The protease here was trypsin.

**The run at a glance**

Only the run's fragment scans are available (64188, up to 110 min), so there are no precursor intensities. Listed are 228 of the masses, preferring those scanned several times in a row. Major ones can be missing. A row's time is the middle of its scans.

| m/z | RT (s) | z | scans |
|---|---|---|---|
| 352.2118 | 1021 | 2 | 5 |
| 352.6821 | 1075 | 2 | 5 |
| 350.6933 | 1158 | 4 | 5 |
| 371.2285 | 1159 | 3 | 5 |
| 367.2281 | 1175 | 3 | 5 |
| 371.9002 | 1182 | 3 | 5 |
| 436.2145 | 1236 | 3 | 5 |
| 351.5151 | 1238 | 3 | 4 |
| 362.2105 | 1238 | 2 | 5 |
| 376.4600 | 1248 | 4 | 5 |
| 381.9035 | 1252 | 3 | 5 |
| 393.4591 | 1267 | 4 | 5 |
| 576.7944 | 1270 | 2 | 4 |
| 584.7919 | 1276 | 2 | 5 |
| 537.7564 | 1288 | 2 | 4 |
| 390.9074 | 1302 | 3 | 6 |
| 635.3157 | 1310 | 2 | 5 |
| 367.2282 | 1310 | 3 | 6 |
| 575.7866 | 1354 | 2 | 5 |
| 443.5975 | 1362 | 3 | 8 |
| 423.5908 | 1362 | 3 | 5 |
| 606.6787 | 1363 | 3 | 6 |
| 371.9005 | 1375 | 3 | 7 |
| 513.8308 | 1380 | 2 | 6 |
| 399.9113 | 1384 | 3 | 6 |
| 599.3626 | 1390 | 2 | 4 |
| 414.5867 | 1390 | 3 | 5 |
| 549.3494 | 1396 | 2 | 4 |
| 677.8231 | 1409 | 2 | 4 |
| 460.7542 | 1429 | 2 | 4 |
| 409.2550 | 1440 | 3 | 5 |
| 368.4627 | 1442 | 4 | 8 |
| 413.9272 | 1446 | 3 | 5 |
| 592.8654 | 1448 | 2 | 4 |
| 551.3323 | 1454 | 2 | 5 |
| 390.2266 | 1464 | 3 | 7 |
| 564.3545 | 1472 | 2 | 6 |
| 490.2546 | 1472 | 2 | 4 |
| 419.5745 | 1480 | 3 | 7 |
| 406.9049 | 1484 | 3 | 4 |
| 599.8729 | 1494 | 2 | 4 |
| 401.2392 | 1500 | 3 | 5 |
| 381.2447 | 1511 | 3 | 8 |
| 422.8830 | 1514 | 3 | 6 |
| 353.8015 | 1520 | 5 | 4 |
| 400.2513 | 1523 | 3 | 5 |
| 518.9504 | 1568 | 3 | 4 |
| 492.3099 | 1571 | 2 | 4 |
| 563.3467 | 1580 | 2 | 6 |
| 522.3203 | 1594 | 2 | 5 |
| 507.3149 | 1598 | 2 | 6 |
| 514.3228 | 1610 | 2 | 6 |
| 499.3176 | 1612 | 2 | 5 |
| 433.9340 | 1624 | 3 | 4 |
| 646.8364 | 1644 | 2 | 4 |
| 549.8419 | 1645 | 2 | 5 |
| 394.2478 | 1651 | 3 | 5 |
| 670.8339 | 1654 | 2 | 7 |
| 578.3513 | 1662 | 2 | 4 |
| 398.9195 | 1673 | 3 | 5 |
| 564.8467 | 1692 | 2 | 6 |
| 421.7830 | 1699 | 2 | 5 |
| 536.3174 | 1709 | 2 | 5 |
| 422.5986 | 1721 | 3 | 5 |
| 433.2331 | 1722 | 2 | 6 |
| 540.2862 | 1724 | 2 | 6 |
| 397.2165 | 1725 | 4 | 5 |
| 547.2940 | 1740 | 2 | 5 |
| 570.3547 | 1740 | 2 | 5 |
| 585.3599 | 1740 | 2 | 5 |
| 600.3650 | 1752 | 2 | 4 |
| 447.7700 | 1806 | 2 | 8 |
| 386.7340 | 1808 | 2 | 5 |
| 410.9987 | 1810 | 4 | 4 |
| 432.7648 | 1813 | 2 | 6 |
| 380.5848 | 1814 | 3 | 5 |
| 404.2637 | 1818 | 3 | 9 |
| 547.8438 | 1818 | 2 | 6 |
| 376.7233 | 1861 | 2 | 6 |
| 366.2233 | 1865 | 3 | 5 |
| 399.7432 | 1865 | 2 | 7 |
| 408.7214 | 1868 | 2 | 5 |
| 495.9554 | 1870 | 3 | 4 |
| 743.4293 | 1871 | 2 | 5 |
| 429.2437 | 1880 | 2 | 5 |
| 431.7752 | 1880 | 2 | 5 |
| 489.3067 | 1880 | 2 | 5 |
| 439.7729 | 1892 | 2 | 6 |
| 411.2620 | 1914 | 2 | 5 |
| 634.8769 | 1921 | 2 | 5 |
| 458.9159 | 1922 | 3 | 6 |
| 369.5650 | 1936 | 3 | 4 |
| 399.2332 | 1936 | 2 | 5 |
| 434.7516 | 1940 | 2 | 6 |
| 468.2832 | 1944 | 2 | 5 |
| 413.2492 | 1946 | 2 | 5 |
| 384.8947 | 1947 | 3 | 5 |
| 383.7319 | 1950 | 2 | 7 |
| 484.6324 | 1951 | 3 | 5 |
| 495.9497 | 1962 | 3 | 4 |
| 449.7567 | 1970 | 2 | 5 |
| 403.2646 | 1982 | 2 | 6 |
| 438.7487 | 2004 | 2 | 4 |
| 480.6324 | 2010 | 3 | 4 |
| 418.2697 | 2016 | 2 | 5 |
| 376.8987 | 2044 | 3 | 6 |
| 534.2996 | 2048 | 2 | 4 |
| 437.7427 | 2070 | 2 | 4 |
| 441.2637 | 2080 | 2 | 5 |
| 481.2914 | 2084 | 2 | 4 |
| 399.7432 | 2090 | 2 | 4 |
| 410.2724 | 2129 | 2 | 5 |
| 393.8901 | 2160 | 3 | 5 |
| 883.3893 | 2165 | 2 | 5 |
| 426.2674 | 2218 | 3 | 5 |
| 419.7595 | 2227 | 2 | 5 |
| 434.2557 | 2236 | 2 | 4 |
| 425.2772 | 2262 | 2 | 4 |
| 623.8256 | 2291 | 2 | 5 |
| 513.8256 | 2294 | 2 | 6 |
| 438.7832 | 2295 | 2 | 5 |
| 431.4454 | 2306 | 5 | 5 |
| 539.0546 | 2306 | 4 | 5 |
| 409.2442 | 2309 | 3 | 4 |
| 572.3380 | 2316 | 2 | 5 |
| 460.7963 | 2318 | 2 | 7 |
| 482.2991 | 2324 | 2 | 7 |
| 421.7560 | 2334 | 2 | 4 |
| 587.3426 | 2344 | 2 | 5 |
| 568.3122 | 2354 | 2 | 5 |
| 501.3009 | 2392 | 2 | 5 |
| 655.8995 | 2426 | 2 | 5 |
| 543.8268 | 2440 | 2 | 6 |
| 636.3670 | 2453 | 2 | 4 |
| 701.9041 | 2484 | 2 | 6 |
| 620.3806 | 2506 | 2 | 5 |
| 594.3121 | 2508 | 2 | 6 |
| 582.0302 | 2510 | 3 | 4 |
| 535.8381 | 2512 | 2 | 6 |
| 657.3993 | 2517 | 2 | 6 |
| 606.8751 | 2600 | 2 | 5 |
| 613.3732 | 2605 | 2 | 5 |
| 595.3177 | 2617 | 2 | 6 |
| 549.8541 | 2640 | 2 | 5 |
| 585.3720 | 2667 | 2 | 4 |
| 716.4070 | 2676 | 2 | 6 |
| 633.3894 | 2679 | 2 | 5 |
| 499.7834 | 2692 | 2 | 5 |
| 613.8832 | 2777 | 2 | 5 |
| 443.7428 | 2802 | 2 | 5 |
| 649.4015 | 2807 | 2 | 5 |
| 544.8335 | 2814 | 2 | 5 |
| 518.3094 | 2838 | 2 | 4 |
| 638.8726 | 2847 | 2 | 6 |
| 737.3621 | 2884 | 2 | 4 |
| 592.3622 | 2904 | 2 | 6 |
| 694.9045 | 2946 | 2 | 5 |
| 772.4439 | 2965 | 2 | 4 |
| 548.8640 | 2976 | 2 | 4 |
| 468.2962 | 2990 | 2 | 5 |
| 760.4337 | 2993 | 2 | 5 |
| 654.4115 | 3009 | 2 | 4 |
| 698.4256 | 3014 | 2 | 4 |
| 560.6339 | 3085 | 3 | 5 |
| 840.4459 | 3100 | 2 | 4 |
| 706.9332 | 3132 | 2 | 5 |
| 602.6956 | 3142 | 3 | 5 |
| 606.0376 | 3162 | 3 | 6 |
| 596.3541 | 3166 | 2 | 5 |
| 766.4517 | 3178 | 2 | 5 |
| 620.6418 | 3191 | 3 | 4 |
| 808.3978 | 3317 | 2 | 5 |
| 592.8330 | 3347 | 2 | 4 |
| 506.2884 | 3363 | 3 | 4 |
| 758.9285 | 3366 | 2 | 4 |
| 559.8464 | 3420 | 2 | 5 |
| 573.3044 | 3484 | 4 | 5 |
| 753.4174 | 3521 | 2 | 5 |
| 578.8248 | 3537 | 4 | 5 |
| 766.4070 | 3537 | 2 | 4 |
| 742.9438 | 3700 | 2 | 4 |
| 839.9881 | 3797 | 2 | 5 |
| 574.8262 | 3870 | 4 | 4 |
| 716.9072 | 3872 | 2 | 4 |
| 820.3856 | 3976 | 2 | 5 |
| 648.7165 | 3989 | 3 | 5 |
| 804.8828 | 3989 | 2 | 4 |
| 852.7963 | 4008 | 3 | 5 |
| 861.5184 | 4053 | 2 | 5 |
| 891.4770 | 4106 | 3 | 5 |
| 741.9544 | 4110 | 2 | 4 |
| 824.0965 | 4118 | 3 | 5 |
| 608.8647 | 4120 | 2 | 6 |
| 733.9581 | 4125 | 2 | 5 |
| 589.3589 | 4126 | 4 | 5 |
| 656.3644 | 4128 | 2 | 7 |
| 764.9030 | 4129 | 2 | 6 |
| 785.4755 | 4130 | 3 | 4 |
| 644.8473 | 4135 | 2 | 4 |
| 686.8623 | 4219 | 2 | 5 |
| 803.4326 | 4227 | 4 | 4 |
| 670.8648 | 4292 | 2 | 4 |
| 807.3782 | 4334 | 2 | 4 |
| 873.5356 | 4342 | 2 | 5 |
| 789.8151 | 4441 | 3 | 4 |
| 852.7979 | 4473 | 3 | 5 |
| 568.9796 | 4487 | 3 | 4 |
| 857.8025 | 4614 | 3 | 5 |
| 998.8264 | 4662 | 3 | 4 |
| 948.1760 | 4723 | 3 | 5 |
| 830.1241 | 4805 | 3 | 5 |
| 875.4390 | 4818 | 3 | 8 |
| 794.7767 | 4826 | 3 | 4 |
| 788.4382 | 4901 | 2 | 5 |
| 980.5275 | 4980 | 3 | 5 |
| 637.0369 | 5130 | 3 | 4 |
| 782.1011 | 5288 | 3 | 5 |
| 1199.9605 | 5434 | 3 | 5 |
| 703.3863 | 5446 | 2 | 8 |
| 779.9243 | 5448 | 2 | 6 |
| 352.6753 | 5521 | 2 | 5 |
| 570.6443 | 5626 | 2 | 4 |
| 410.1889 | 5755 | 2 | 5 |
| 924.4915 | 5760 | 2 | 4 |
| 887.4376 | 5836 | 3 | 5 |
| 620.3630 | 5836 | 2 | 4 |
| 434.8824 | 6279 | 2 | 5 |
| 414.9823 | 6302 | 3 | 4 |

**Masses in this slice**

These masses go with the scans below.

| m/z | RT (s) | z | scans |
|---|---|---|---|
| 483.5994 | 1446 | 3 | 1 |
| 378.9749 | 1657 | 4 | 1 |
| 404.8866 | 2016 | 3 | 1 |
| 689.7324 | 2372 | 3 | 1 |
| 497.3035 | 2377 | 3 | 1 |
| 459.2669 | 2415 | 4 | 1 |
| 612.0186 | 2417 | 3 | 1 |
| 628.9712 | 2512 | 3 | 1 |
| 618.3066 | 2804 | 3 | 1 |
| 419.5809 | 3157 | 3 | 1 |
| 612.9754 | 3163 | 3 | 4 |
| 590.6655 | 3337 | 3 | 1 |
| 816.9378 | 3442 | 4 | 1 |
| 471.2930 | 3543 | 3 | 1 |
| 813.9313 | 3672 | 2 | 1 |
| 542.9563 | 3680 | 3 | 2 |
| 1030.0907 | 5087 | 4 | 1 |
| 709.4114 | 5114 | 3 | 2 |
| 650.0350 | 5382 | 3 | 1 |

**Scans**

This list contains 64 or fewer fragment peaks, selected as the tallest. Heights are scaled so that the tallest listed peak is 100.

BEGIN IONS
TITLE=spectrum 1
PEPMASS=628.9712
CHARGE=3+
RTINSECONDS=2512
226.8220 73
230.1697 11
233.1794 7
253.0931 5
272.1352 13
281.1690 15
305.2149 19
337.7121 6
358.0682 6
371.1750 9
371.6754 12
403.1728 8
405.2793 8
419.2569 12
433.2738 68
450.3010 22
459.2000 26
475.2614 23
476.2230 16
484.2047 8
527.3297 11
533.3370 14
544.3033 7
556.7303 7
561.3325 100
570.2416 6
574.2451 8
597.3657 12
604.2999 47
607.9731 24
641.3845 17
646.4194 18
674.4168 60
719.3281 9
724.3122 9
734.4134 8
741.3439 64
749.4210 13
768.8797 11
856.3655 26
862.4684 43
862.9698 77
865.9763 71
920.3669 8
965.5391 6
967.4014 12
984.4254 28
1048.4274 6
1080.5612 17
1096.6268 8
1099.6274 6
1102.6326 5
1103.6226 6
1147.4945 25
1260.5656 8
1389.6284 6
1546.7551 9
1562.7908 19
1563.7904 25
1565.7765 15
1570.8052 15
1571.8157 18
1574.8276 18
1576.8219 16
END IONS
Likeliest peptide: [+304.2071]-QQLYQDHQW[+31.9898]M[+15.9949]R [favoured, 75%]; or [+304.2071]-QQLYQDH[+15.9949]QW[+31.9898]MR [outside chance, 10%]
The fragments leave the site open.
Explained peaks, assuming the first: 305.2149 tag ion; 371.1750 y5-64^2; 403.1728 y5^2; 405.2793 a1; 433.2738 b1; 476.2230 y3-64; 533.3370 a2; 544.3033 b2-17; 561.3325 b2; 646.4194 a3; 674.4168 b3; 741.3439 y5-64; 856.3655 y6-64; 920.3669 y6; 965.5391 b5; 984.4254 y7-64; 1048.4274 y7; 1080.5612 b6; 1147.4945 y8-64

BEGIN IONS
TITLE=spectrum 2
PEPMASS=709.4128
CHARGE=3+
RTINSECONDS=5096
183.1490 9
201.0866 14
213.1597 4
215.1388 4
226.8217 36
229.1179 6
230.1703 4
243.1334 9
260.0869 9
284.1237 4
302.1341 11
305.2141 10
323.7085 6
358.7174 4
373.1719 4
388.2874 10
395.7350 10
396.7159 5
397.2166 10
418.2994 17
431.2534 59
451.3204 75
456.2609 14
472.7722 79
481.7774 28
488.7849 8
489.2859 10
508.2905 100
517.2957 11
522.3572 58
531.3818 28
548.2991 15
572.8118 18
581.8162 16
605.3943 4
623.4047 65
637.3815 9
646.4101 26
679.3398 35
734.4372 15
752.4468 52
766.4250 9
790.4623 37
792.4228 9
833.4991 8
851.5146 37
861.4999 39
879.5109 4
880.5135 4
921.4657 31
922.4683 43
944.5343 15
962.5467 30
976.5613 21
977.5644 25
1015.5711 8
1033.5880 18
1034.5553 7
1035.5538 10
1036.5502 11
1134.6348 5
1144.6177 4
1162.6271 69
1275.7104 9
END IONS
Likeliest peptide: [+304.2071]-LIDQSTAEIVETAK[+304.2071] [secure, 99%]
Explained peaks: 201.0866 internal AE; 213.1597 internal IV; 215.1388 internal EI-28; 229.1179 internal ID; 243.1334 internal EI; 284.1237 internal TAE-18; 302.1341 internal TAE; 305.2141 tag ion; 418.2994 b1; 451.3204 y1; 522.3572 y2; 531.3818 b2; 605.3943 y3-18; 623.4047 y3; 646.4101 b3; 734.4372 y4-18; 752.4468 y4; 833.4991 y5-18; 851.5146 y5; 861.4999 b5; 944.5343 b6-18; 962.5467 b6; 1015.5711 b7-18; 1033.5880 b7; 1134.6348 a8; 1144.6177 b8-18; 1162.6271 b8; 1275.7104 b9
Likely interfering peptide: [+304.2071]-DQMIEILPLEK[+304.2071]GE/3 at m/z 708.40, with 548.2991 b2; 637.3815 y3; 679.3398 b3; 766.4250 y4; 792.4228 b4; 879.5109 y5; 921.4657 b5; 976.5613 y6; 1034.5553 b6

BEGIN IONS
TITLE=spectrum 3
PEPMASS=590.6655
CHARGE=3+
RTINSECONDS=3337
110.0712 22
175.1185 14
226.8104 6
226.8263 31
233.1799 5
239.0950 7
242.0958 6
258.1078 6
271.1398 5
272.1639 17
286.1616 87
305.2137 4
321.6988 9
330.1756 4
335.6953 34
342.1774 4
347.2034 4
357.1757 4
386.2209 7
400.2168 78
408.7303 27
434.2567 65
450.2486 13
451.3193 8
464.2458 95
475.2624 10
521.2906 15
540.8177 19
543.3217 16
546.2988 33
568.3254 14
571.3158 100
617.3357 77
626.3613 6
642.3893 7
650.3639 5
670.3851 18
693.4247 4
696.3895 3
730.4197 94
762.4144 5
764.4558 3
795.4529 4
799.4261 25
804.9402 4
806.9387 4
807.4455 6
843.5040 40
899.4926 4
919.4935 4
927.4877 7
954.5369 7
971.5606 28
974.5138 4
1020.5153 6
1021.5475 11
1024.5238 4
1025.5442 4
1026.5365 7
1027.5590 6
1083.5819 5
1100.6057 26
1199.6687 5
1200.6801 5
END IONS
Likeliest peptide: [+304.2071]-EHVEQILAAQATR [secure, 99%]
Explained peaks: 110.0712 H immonium; 175.1185 y1; 258.1078 internal EQ; 271.1398 internal AAQ; 286.1616 b2^2; 305.2137 tag ion; 330.1756 y3-17; 335.6953 b3^2; 342.1774 internal AAQA; 347.2034 y3; 357.1757 internal VEQ; 400.2168 b4^2; 434.2567 b1; 464.2458 b5^2; 475.2624 y4; 543.3217 a2; 546.2988 y5; 568.3254 b7-18^2; 571.3158 b2; 617.3357 y6; 642.3893 a3; 670.3851 b3; 730.4197 y7; 799.4261 b4; 843.5040 y8; 899.4926 a5; 927.4877 b5; 954.5369 y9-17; 971.5606 y9; 1083.5819 y10-17; 1100.6057 y10; 1199.6687 y11; 1200.6801 y11 13C

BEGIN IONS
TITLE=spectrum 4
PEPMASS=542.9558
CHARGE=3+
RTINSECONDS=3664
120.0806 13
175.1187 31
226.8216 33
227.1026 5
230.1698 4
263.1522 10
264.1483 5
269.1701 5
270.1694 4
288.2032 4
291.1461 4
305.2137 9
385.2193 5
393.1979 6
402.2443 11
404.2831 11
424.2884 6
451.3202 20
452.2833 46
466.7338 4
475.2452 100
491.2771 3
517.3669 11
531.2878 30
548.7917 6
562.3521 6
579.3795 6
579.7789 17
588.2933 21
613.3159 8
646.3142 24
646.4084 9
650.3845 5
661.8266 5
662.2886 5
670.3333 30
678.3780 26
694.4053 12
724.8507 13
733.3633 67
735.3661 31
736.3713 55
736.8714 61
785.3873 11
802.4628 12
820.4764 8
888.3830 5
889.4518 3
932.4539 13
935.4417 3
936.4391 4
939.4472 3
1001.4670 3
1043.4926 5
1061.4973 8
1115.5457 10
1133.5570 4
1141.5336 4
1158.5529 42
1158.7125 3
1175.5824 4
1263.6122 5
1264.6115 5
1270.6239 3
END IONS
Likeliest peptide: [+304.2071]-FPEFRDENIR [secure, 99%]
Explained peaks: 120.0806 F immonium; 175.1187 y1; 227.1026 internal PE; 288.2032 y2; 305.2137 tag ion; 385.2193 y3-17; 393.1979 y6-17^2; 402.2443 y3; 424.2884 a1; 452.2833 b1; 466.7338 y7-17^2; 475.2452 y7^2; 491.2771 b5^2; 531.2878 y4; 548.7917 b6^2; 579.7789 y9-17^2; 588.2933 y9^2; 613.3159 b7^2; 646.3142 y5; 650.3845 a3; 661.8266 b8-17^2; 670.3333 b8^2; 678.3780 b3; 785.3873 y6-17; 932.4539 y7-17; 1061.4973 y8-17; 1158.5529 y9-17; 1175.5824 y9

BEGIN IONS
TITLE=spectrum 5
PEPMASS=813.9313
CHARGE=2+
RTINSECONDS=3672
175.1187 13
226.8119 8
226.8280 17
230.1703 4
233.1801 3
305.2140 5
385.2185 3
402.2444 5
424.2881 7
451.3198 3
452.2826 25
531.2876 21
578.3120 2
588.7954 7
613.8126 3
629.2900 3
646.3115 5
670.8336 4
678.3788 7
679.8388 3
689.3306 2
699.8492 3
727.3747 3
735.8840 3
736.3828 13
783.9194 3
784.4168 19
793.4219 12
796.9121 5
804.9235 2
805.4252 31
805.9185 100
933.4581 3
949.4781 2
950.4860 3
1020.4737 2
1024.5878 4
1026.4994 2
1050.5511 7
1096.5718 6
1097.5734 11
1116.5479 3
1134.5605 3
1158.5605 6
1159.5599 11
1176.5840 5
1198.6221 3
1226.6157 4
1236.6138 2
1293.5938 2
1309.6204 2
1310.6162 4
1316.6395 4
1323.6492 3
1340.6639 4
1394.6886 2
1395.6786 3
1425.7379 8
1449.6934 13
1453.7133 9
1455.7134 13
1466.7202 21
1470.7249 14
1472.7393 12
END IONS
The same neutral mass as scan 4, at another charge and at about the same time. Shared peaks include that scan's b1, b3, y1, y3, y4 and y5.
Likeliest peptide: [+304.2071]-FPEFRDENIR [secure, 99%]
Explained peaks: 175.1187 y1; 305.2140 tag ion; 385.2185 y3-17; 402.2444 y3; 424.2881 a1; 452.2826 b1; 531.2876 y4; 629.2900 y5-17; 646.3115 y5; 678.3788 b3; 804.9235 prec-18^2; 805.4252 prec-17^2; 949.4781 y7; 1096.5718 b6; 1158.5605 y9-17

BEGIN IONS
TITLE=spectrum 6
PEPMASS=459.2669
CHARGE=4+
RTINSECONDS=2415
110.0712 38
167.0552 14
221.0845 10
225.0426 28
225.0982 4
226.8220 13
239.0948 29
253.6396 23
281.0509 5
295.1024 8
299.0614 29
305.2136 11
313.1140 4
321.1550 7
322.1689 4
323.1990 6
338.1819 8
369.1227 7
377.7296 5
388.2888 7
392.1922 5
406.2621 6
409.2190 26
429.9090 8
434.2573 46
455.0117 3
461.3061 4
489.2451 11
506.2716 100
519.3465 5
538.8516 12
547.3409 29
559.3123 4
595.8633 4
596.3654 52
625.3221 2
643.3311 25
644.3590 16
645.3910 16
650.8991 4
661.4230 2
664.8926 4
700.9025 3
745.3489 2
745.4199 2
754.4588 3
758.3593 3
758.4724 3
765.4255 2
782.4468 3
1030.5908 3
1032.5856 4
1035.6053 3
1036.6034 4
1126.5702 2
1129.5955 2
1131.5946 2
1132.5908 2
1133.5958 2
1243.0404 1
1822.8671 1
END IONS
Likeliest peptide: [+304.2071]-EIPK[+304.2071]DHPAYR [secure, 99%]
Explained peaks: 110.0712 H immonium; 253.6396 y4^2; 305.2136 tag ion; 321.1550 y2-17; 322.1689 y5^2; 338.1819 y2; 392.1922 y3-17; 406.2621 a1; 409.2190 y3; 429.9090 y8^3; 434.2573 b1; 455.0117 prec-17^4; 489.2451 y4-17; 506.2716 y4; 519.3465 a2; 538.8516 b4^2; 547.3409 b2; 596.3654 b5^2; 643.3311 y5; 644.3590 y8^2; 645.3910 internal PK[+304.2071]D; 664.8926 b6^2; 700.9025 y9^2; 758.3593 y6; 758.4724 internal IPK[+304.2071]D; 782.4468 internal PK[+304.2071]DH

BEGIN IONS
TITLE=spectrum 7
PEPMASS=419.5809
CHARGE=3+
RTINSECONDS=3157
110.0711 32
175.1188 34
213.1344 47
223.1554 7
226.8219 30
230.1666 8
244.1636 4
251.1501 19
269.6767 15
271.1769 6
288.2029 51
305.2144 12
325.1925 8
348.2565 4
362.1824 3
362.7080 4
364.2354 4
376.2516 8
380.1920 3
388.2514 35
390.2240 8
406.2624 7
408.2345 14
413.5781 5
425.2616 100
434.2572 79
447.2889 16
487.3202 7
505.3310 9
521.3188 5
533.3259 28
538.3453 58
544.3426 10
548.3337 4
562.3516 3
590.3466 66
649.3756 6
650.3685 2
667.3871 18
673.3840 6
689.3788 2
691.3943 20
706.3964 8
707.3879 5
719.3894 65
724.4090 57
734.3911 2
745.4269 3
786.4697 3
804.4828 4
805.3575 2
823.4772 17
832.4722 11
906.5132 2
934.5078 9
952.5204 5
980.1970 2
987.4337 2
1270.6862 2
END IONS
Likeliest peptide: [+304.2071]-T[+27.9949]VGELHLR [probable, 90%]
Explained peaks: 110.0711 H immonium; 175.1188 y1; 213.1344 y3^2; 223.1554 internal LH-28; 251.1501 internal LH; 269.6767 y4^2; 271.1769 y2-17; 288.2029 y2; 305.2144 tag ion; 325.1925 y5-18^2; 362.1824 internal ELH-18; 362.7080 y6^2; 364.2354 internal LHL; 380.1920 internal ELH; 406.2624 a1; 408.2345 y3-17; 413.5781 prec-18^3; 425.2616 y3; 434.2572 b1; 505.3310 a2; 521.3188 y4-17; 533.3259 b2; 538.3453 y4; 562.3516 a3; 590.3466 b3; 649.3756 y5-18; 667.3871 y5; 691.3943 a4; 706.3964 y6-18; 707.3879 y6-17; 719.3894 b4; 724.4090 y6; 804.4828 a5; 823.4772 y7; 832.4722 b5

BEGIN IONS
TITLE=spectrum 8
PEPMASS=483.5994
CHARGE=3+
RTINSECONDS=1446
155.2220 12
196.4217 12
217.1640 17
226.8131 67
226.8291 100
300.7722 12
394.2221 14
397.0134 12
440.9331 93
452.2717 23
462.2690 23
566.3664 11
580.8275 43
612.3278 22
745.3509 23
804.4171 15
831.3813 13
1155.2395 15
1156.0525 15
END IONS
Likeliest peptide: none found

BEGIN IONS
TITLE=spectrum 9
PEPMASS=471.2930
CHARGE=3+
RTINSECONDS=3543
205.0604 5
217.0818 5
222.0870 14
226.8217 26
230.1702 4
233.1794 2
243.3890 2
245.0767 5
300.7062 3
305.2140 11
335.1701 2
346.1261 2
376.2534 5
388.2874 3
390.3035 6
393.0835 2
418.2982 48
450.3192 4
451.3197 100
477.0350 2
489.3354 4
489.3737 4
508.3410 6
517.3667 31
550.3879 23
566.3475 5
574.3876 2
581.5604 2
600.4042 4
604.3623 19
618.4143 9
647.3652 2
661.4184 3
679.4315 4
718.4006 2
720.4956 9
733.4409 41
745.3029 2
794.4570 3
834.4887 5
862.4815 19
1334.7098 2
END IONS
Likeliest peptide: [+304.2071]-LVTDEVK[+304.2071] [probable, 95%]
Explained peaks: 217.0818 internal TD; 245.0767 internal DE; 305.2140 tag ion; 346.1261 internal TDE; 390.3035 a1; 418.2982 b1; 451.3197 y1; 489.3737 a2; 517.3667 b2; 550.3879 y2; 600.4042 b3-18; 618.4143 b3; 661.4184 y3-18; 679.4315 y3; 733.4409 b4; 794.4570 y4; 834.4887 a5; 862.4815 b5

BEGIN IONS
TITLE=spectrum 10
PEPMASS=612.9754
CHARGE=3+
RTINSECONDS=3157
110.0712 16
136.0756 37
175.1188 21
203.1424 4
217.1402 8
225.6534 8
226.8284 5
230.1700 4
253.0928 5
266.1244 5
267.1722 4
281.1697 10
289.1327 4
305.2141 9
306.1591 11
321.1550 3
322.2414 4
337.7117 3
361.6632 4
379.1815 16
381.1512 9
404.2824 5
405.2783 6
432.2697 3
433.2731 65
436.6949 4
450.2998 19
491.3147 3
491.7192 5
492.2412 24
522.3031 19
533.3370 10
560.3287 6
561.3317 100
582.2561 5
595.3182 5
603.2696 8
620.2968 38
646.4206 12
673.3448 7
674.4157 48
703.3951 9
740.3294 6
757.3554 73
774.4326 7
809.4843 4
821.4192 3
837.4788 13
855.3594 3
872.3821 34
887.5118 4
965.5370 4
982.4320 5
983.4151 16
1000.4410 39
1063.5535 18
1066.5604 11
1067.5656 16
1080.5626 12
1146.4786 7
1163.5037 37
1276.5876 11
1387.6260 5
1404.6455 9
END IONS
Likeliest peptide: [+304.2071]-QQLYQDHQWMR [secure, 99%]
Explained peaks: 110.0712 H immonium; 136.0756 Y immonium; 175.1188 y1; 253.0928 internal DH; 266.1244 internal HQ; 289.1327 y2-17; 305.2141 tag ion; 306.1591 y2; 379.1815 y5^2; 381.1512 internal QDH; 405.2783 a1; 433.2731 b1; 436.6949 y6^2; 491.7192 y7-18^2; 492.2412 y3; 533.3370 a2; 561.3317 b2; 582.2561 y8^2; 603.2696 y4-17; 620.2968 y4; 646.4206 a3; 673.3448 b8^2; 674.4157 b3; 740.3294 y5-17; 757.3554 y5; 809.4843 a4; 837.4788 b4; 855.3594 y6-17; 872.3821 y6; 965.5370 b5; 982.4320 y7-18; 983.4151 y7-17; 1000.4410 y7; 1080.5626 b6; 1146.4786 y8-17; 1163.5037 y8; 1276.5876 y9; 1387.6260 y10-17; 1404.6455 y10

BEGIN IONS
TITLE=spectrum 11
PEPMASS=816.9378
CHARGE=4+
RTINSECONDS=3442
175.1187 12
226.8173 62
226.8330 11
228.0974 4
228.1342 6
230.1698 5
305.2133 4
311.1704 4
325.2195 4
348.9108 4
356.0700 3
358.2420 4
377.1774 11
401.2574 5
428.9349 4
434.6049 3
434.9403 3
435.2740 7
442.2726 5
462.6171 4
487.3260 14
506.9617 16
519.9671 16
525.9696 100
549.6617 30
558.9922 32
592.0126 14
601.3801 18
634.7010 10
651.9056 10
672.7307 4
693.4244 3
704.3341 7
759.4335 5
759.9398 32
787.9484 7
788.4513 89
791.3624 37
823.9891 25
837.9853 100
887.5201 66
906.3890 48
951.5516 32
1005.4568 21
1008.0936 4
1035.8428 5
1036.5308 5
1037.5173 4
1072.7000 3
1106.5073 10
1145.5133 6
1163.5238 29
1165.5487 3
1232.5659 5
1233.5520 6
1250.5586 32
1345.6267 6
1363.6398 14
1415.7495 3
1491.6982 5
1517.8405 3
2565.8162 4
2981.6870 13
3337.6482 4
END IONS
Likeliest peptide: [+304.2071]-HVK[+304.2071]VETTDGVVQLSGTVDSQAQSDR [secure, 99%]
Explained peaks: 175.1187 y1; 228.1342 internal VQ; 305.2133 tag ion; 325.2195 b3^3; 358.2420 b4^3; 377.1774 y3; 401.2574 b5^3; 434.9403 b6^3; 442.2726 b1; 487.3260 b3^2; 506.9617 b8^3; 525.9696 b9^3; 558.9922 b10^3; 592.0126 b11^3; 601.3801 b5^2; 634.7010 b12^3; 651.9056 b6^2; 693.4244 b7-18^2; 704.3341 y6; 759.9398 b8^2; 788.4513 b9^2; 791.3624 y7; 837.9853 b10^2; 887.5201 b11^2; 906.3890 y8; 951.5516 b12^2; 1005.4568 y9; 1008.0936 b13^2; 1072.7000 b4; 1106.5073 y10; 1145.5133 y11-18; 1163.5238 y11; 1250.5586 y12; 1345.6267 y13-18; 1363.6398 y13; 1491.6982 y14

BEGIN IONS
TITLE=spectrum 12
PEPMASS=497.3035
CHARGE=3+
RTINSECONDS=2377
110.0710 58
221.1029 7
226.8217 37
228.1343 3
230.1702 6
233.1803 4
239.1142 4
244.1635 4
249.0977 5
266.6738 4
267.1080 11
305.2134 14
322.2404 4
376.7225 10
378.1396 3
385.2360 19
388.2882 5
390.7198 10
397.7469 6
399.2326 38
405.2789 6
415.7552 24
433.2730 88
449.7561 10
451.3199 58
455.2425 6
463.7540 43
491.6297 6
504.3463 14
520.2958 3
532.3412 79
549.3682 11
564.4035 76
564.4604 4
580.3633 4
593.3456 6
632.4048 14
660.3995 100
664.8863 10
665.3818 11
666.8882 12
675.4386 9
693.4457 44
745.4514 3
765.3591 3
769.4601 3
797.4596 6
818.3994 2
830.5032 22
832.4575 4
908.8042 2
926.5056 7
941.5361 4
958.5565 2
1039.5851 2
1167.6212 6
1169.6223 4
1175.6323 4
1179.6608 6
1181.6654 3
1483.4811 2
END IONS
Likeliest peptide: [+304.2071]-QVQHELK[+304.2071] [secure, 99%]
Explained peaks: 110.0710 H immonium; 228.1343 internal VQ; 239.1142 internal HE-28; 249.0977 internal HE-18; 267.1080 internal HE; 305.2134 tag ion; 390.7198 b4-17^2; 399.2326 b4^2; 405.2789 a1; 415.7552 y4^2; 433.2730 b1; 451.3199 y1; 455.2425 b5-17^2; 463.7540 b5^2; 491.6297 prec-17^3; 504.3463 a2; 520.2958 b6^2; 532.3412 b2; 564.4035 y2; 632.4048 a3; 660.3995 b3; 675.4386 y3-18; 693.4457 y3; 745.4514 prec^2; 769.4601 a4; 797.4596 b4; 830.5032 y4; 926.5056 b5; 941.5361 y5-17; 958.5565 y5; 1039.5851 b6

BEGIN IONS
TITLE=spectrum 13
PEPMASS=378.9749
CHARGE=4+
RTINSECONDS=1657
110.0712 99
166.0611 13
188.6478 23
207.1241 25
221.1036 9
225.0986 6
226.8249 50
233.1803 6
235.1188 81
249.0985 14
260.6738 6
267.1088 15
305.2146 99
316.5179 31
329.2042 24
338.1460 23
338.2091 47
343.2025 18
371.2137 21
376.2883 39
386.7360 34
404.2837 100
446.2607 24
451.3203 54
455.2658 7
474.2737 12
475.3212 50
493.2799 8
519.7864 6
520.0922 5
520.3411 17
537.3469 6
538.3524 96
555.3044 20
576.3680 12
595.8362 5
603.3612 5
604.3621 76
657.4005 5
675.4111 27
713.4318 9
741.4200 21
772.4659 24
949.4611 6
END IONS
Likeliest peptide: [+304.2071]-VAEHPHSK[+304.2071] [secure, 99%]
Explained peaks: 110.0712 H immonium; 207.1241 internal HP-28; 225.0986 internal HS; 235.1188 internal HP; 249.0985 internal EH-18; 260.6738 y2-18^2; 267.1088 internal EH; 305.2146 tag ion; 329.2042 y3-18^2; 338.1460 internal AEH; 338.2091 y3^2; 371.2137 b4^2; 376.2883 a1; 386.7360 y4^2; 404.2837 b1; 446.2607 y5-18^2; 451.3203 y1; 455.2658 y5^2; 475.3212 b2; 519.7864 y6^2; 520.3411 y2-18; 538.3524 y2; 555.3044 y7^2; 576.3680 a3; 604.3621 b3; 657.4005 y3-18; 675.4111 y3; 713.4318 a4; 741.4200 b4; 772.4659 y4

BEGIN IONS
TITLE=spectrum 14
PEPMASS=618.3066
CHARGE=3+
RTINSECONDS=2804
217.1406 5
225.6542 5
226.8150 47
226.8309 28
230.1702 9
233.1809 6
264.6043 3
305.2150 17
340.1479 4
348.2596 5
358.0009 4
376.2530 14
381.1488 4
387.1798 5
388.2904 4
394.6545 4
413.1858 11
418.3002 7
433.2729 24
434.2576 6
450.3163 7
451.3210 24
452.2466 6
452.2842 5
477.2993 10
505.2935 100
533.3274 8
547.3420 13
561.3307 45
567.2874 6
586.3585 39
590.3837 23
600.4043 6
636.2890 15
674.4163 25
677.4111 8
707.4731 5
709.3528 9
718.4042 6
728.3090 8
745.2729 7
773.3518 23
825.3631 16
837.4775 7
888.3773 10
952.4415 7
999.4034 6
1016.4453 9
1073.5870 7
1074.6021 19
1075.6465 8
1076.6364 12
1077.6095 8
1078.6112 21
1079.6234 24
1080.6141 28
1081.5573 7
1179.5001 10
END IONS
Relative to scan 10, this peptide measures about 15.99 Da heavier. Shared peaks include scan 10's b1, b2, b3 and b4. Shifted by that mass, divided by the ion's charge: scan 10's y4 to 636.2890, y5 to 773.3518, y5^2 to 387.1798, y6 to 888.3773, y7 to 1016.4453.
Likeliest peptide: [+304.2071]-QQLYQDHQWM[+15.9949]R [secure, 99%]
Explained peaks: 305.2150 tag ion; 381.1488 internal QDH; 387.1798 y5^2; 433.2729 b1; 561.3307 b2; 636.2890 y4; 674.4163 b3; 709.3528 y5-64; 773.3518 y5; 837.4775 b4; 888.3773 y6; 952.4415 y7-64; 999.4034 y7-17; 1016.4453 y7; 1179.5001 y8

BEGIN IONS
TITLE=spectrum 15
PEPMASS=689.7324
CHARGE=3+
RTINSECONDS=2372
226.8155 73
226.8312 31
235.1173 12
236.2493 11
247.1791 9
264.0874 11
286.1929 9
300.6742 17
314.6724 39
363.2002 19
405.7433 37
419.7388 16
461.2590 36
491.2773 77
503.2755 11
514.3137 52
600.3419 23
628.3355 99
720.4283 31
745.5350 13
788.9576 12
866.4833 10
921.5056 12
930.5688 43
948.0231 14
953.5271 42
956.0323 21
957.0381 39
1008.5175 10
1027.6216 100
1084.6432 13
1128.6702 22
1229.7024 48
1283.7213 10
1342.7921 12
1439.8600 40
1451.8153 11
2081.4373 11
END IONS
Likeliest peptide: [+304.2071]-ADHPLTTPPPK[+304.2071]ER [secure, 99%]
Explained peaks: 235.1173 internal HP; 314.6724 b3^2; 363.2002 b4^2; 419.7388 b5^2; 461.2590 b6-18^2; 491.2773 b2; 514.3137 y6^2; 600.3419 a3; 628.3355 b3; 720.4283 y10^2; 788.9576 y11^2; 921.5056 b6-18; 930.5688 y5; 1027.6216 y6; 1128.6702 y7; 1229.7024 y8; 1342.7921 y9; 1439.8600 y10

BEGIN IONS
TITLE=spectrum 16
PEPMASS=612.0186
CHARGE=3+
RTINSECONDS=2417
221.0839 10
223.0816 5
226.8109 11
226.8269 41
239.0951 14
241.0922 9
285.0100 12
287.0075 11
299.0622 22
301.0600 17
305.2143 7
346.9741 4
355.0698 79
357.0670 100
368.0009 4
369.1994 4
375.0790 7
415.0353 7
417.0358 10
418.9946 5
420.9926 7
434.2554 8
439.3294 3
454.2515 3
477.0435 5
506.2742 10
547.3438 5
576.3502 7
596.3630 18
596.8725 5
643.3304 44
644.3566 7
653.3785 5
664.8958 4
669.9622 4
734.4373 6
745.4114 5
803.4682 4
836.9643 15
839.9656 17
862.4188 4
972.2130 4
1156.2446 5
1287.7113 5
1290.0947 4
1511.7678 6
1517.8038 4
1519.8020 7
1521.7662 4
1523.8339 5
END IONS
Same neutral mass as scan 6, in a different charge state and at about the same time. Recurring here: scan 6's b1, b2, b5^2, b6^2, y4, y5 and y8^2.
Likeliest peptide: [+304.2071]-EIPK[+304.2071]DHPAYR [probable, 90%]
Explained peaks: 305.2143 tag ion; 434.2554 b1; 506.2742 y4; 547.3438 b2; 596.3630 b5^2; 643.3304 y5; 644.3566 y8^2; 664.8958 b6^2; 1287.7113 y8

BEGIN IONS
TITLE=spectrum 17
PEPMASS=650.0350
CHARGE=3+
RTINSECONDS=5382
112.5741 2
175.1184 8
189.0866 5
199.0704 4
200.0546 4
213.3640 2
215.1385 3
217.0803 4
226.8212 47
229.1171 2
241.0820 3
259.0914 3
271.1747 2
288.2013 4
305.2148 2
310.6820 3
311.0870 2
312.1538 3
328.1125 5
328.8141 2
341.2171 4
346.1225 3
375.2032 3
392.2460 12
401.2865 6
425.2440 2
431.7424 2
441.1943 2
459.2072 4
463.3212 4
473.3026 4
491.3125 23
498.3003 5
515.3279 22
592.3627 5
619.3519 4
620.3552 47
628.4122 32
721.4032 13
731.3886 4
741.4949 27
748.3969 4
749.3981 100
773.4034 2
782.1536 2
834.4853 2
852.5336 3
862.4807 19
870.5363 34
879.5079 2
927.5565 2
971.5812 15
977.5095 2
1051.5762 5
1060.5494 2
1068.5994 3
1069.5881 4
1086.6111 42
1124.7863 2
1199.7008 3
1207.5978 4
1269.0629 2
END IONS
Likeliest peptide: [+304.2071]-SVEELN[+0.9840]TELLNLLR [secure, 99%]
Explained peaks: 175.1184 y1; 189.0866 internal N[+0.9840]T-28; 199.0704 internal N[+0.9840]T-18; 217.0803 internal N[+0.9840]T; 229.1171 internal VE; 241.0820 internal EE-18; 259.0914 internal EE; 271.1747 y2-17; 288.2013 y2; 305.2148 tag ion; 328.1125 internal N[+0.9840]TE-18; 341.2171 internal LLN; 346.1225 internal N[+0.9840]TE; 392.2460 b1; 401.2865 y3; 459.2072 internal ELN[+0.9840]T; 463.3212 a2; 473.3026 b2-18; 491.3125 b2; 498.3003 y4-17; 515.3279 y4; 592.3627 a3; 620.3552 b3; 628.4122 y5; 721.4032 a4; 731.3886 b4-18; 741.4949 y6; 749.3981 b4; 834.4853 a5; 852.5336 y7-18; 862.4807 b5; 870.5363 y7; 971.5812 y8; 977.5095 b6; 1060.5494 b7-18; 1068.5994 y9-18; 1069.5881 y9-17; 1086.6111 y9; 1199.7008 y10; 1207.5978 b8

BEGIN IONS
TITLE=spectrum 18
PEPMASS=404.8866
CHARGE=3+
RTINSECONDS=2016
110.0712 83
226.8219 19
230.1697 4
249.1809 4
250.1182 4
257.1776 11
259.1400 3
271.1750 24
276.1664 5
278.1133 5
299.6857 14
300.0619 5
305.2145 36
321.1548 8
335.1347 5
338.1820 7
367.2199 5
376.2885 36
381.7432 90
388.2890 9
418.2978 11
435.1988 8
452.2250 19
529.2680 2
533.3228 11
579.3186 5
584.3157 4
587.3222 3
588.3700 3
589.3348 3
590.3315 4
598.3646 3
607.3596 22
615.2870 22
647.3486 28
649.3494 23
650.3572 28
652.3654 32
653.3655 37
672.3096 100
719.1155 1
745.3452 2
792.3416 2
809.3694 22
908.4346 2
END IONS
Likeliest peptide: [+304.2071]-VHGYNYR [secure, 99%]
Explained peaks: 110.0712 H immonium; 250.1182 internal YN-28; 271.1750 b2^2; 278.1133 internal YN; 299.6857 b3^2; 305.2145 tag ion; 321.1548 y2-17; 335.1347 internal GYN; 338.1820 y2; 376.2885 a1; 435.1988 y3-17; 452.2250 y3; 598.3646 b3; 615.2870 y4; 672.3096 y5; 792.3416 y6-17; 809.3694 y6

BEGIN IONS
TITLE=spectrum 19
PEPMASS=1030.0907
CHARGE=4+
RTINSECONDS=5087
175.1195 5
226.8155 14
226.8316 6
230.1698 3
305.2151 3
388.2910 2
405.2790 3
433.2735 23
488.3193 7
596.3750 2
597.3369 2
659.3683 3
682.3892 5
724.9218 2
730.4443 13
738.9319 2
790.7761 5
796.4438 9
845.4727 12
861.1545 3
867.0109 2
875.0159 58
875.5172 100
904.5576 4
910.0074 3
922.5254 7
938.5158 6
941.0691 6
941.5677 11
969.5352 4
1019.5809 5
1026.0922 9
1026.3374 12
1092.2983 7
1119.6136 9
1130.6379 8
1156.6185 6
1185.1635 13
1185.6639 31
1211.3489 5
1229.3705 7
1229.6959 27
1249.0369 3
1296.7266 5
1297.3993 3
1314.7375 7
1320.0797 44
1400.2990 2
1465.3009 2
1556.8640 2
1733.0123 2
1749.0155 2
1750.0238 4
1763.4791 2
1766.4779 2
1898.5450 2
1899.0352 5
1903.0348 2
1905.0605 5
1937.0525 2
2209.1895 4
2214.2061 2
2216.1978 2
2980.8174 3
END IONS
Likeliest peptide: [+304.2071]-QPEVK[+304.2071]EEK[+304.2071]PEFDPILLRPVDDLELTVR [probable, 90%]
Explained peaks: 175.1195 y1; 305.2151 tag ion; 405.2790 a1; 433.2735 b1; 488.3193 y4; 659.3683 b3; 724.9218 b7^2; 730.4443 y6; 845.4727 y7; 875.0159 y15^2; 875.5172 y15^2 13C; 941.0691 b8^2; 941.5677 b8^2 13C; 1156.6185 y10; 1185.1635 b12^2; 1185.6639 b12^2 13C; 1749.0155 y15; 1750.0238 y15 13C

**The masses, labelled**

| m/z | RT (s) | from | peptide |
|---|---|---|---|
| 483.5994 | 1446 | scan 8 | unassigned |
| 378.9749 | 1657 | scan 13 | [+304.2071]-VAEHPHSK[+304.2071] |
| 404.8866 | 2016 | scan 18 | [+304.2071]-VHGYNYR |
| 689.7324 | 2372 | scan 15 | [+304.2071]-ADHPLTTPPPK[+304.2071]ER |
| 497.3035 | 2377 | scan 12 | [+304.2071]-QVQHELK[+304.2071] |
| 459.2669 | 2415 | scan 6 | [+304.2071]-EIPK[+304.2071]DHPAYR |
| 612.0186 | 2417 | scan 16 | [+304.2071]-EIPK[+304.2071]DHPAYR |
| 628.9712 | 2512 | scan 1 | [+304.2071]-QQLYQDHQW[+31.9898]M[+15.9949]R (site uncertain) |
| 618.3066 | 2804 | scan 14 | [+304.2071]-QQLYQDHQWM[+15.9949]R |
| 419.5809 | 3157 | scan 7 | [+304.2071]-T[+27.9949]VGELHLR |
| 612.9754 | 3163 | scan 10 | [+304.2071]-QQLYQDHQWMR |
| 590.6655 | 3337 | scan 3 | [+304.2071]-EHVEQILAAQATR |
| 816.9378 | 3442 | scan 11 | [+304.2071]-HVK[+304.2071]VETTDGVVQLSGTVDSQAQSDR |
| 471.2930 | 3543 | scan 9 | [+304.2071]-LVTDEVK[+304.2071] |
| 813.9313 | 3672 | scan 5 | [+304.2071]-FPEFRDENIR |
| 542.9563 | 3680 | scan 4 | [+304.2071]-FPEFRDENIR |
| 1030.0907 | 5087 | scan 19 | [+304.2071]-QPEVK[+304.2071]EEK[+304.2071]PEFDPILLRPVDDLELTVR |
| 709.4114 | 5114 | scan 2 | [+304.2071]-LIDQSTAEIVETAK[+304.2071] |
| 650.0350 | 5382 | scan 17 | [+304.2071]-SVEELN[+0.9840]TELLNLLR |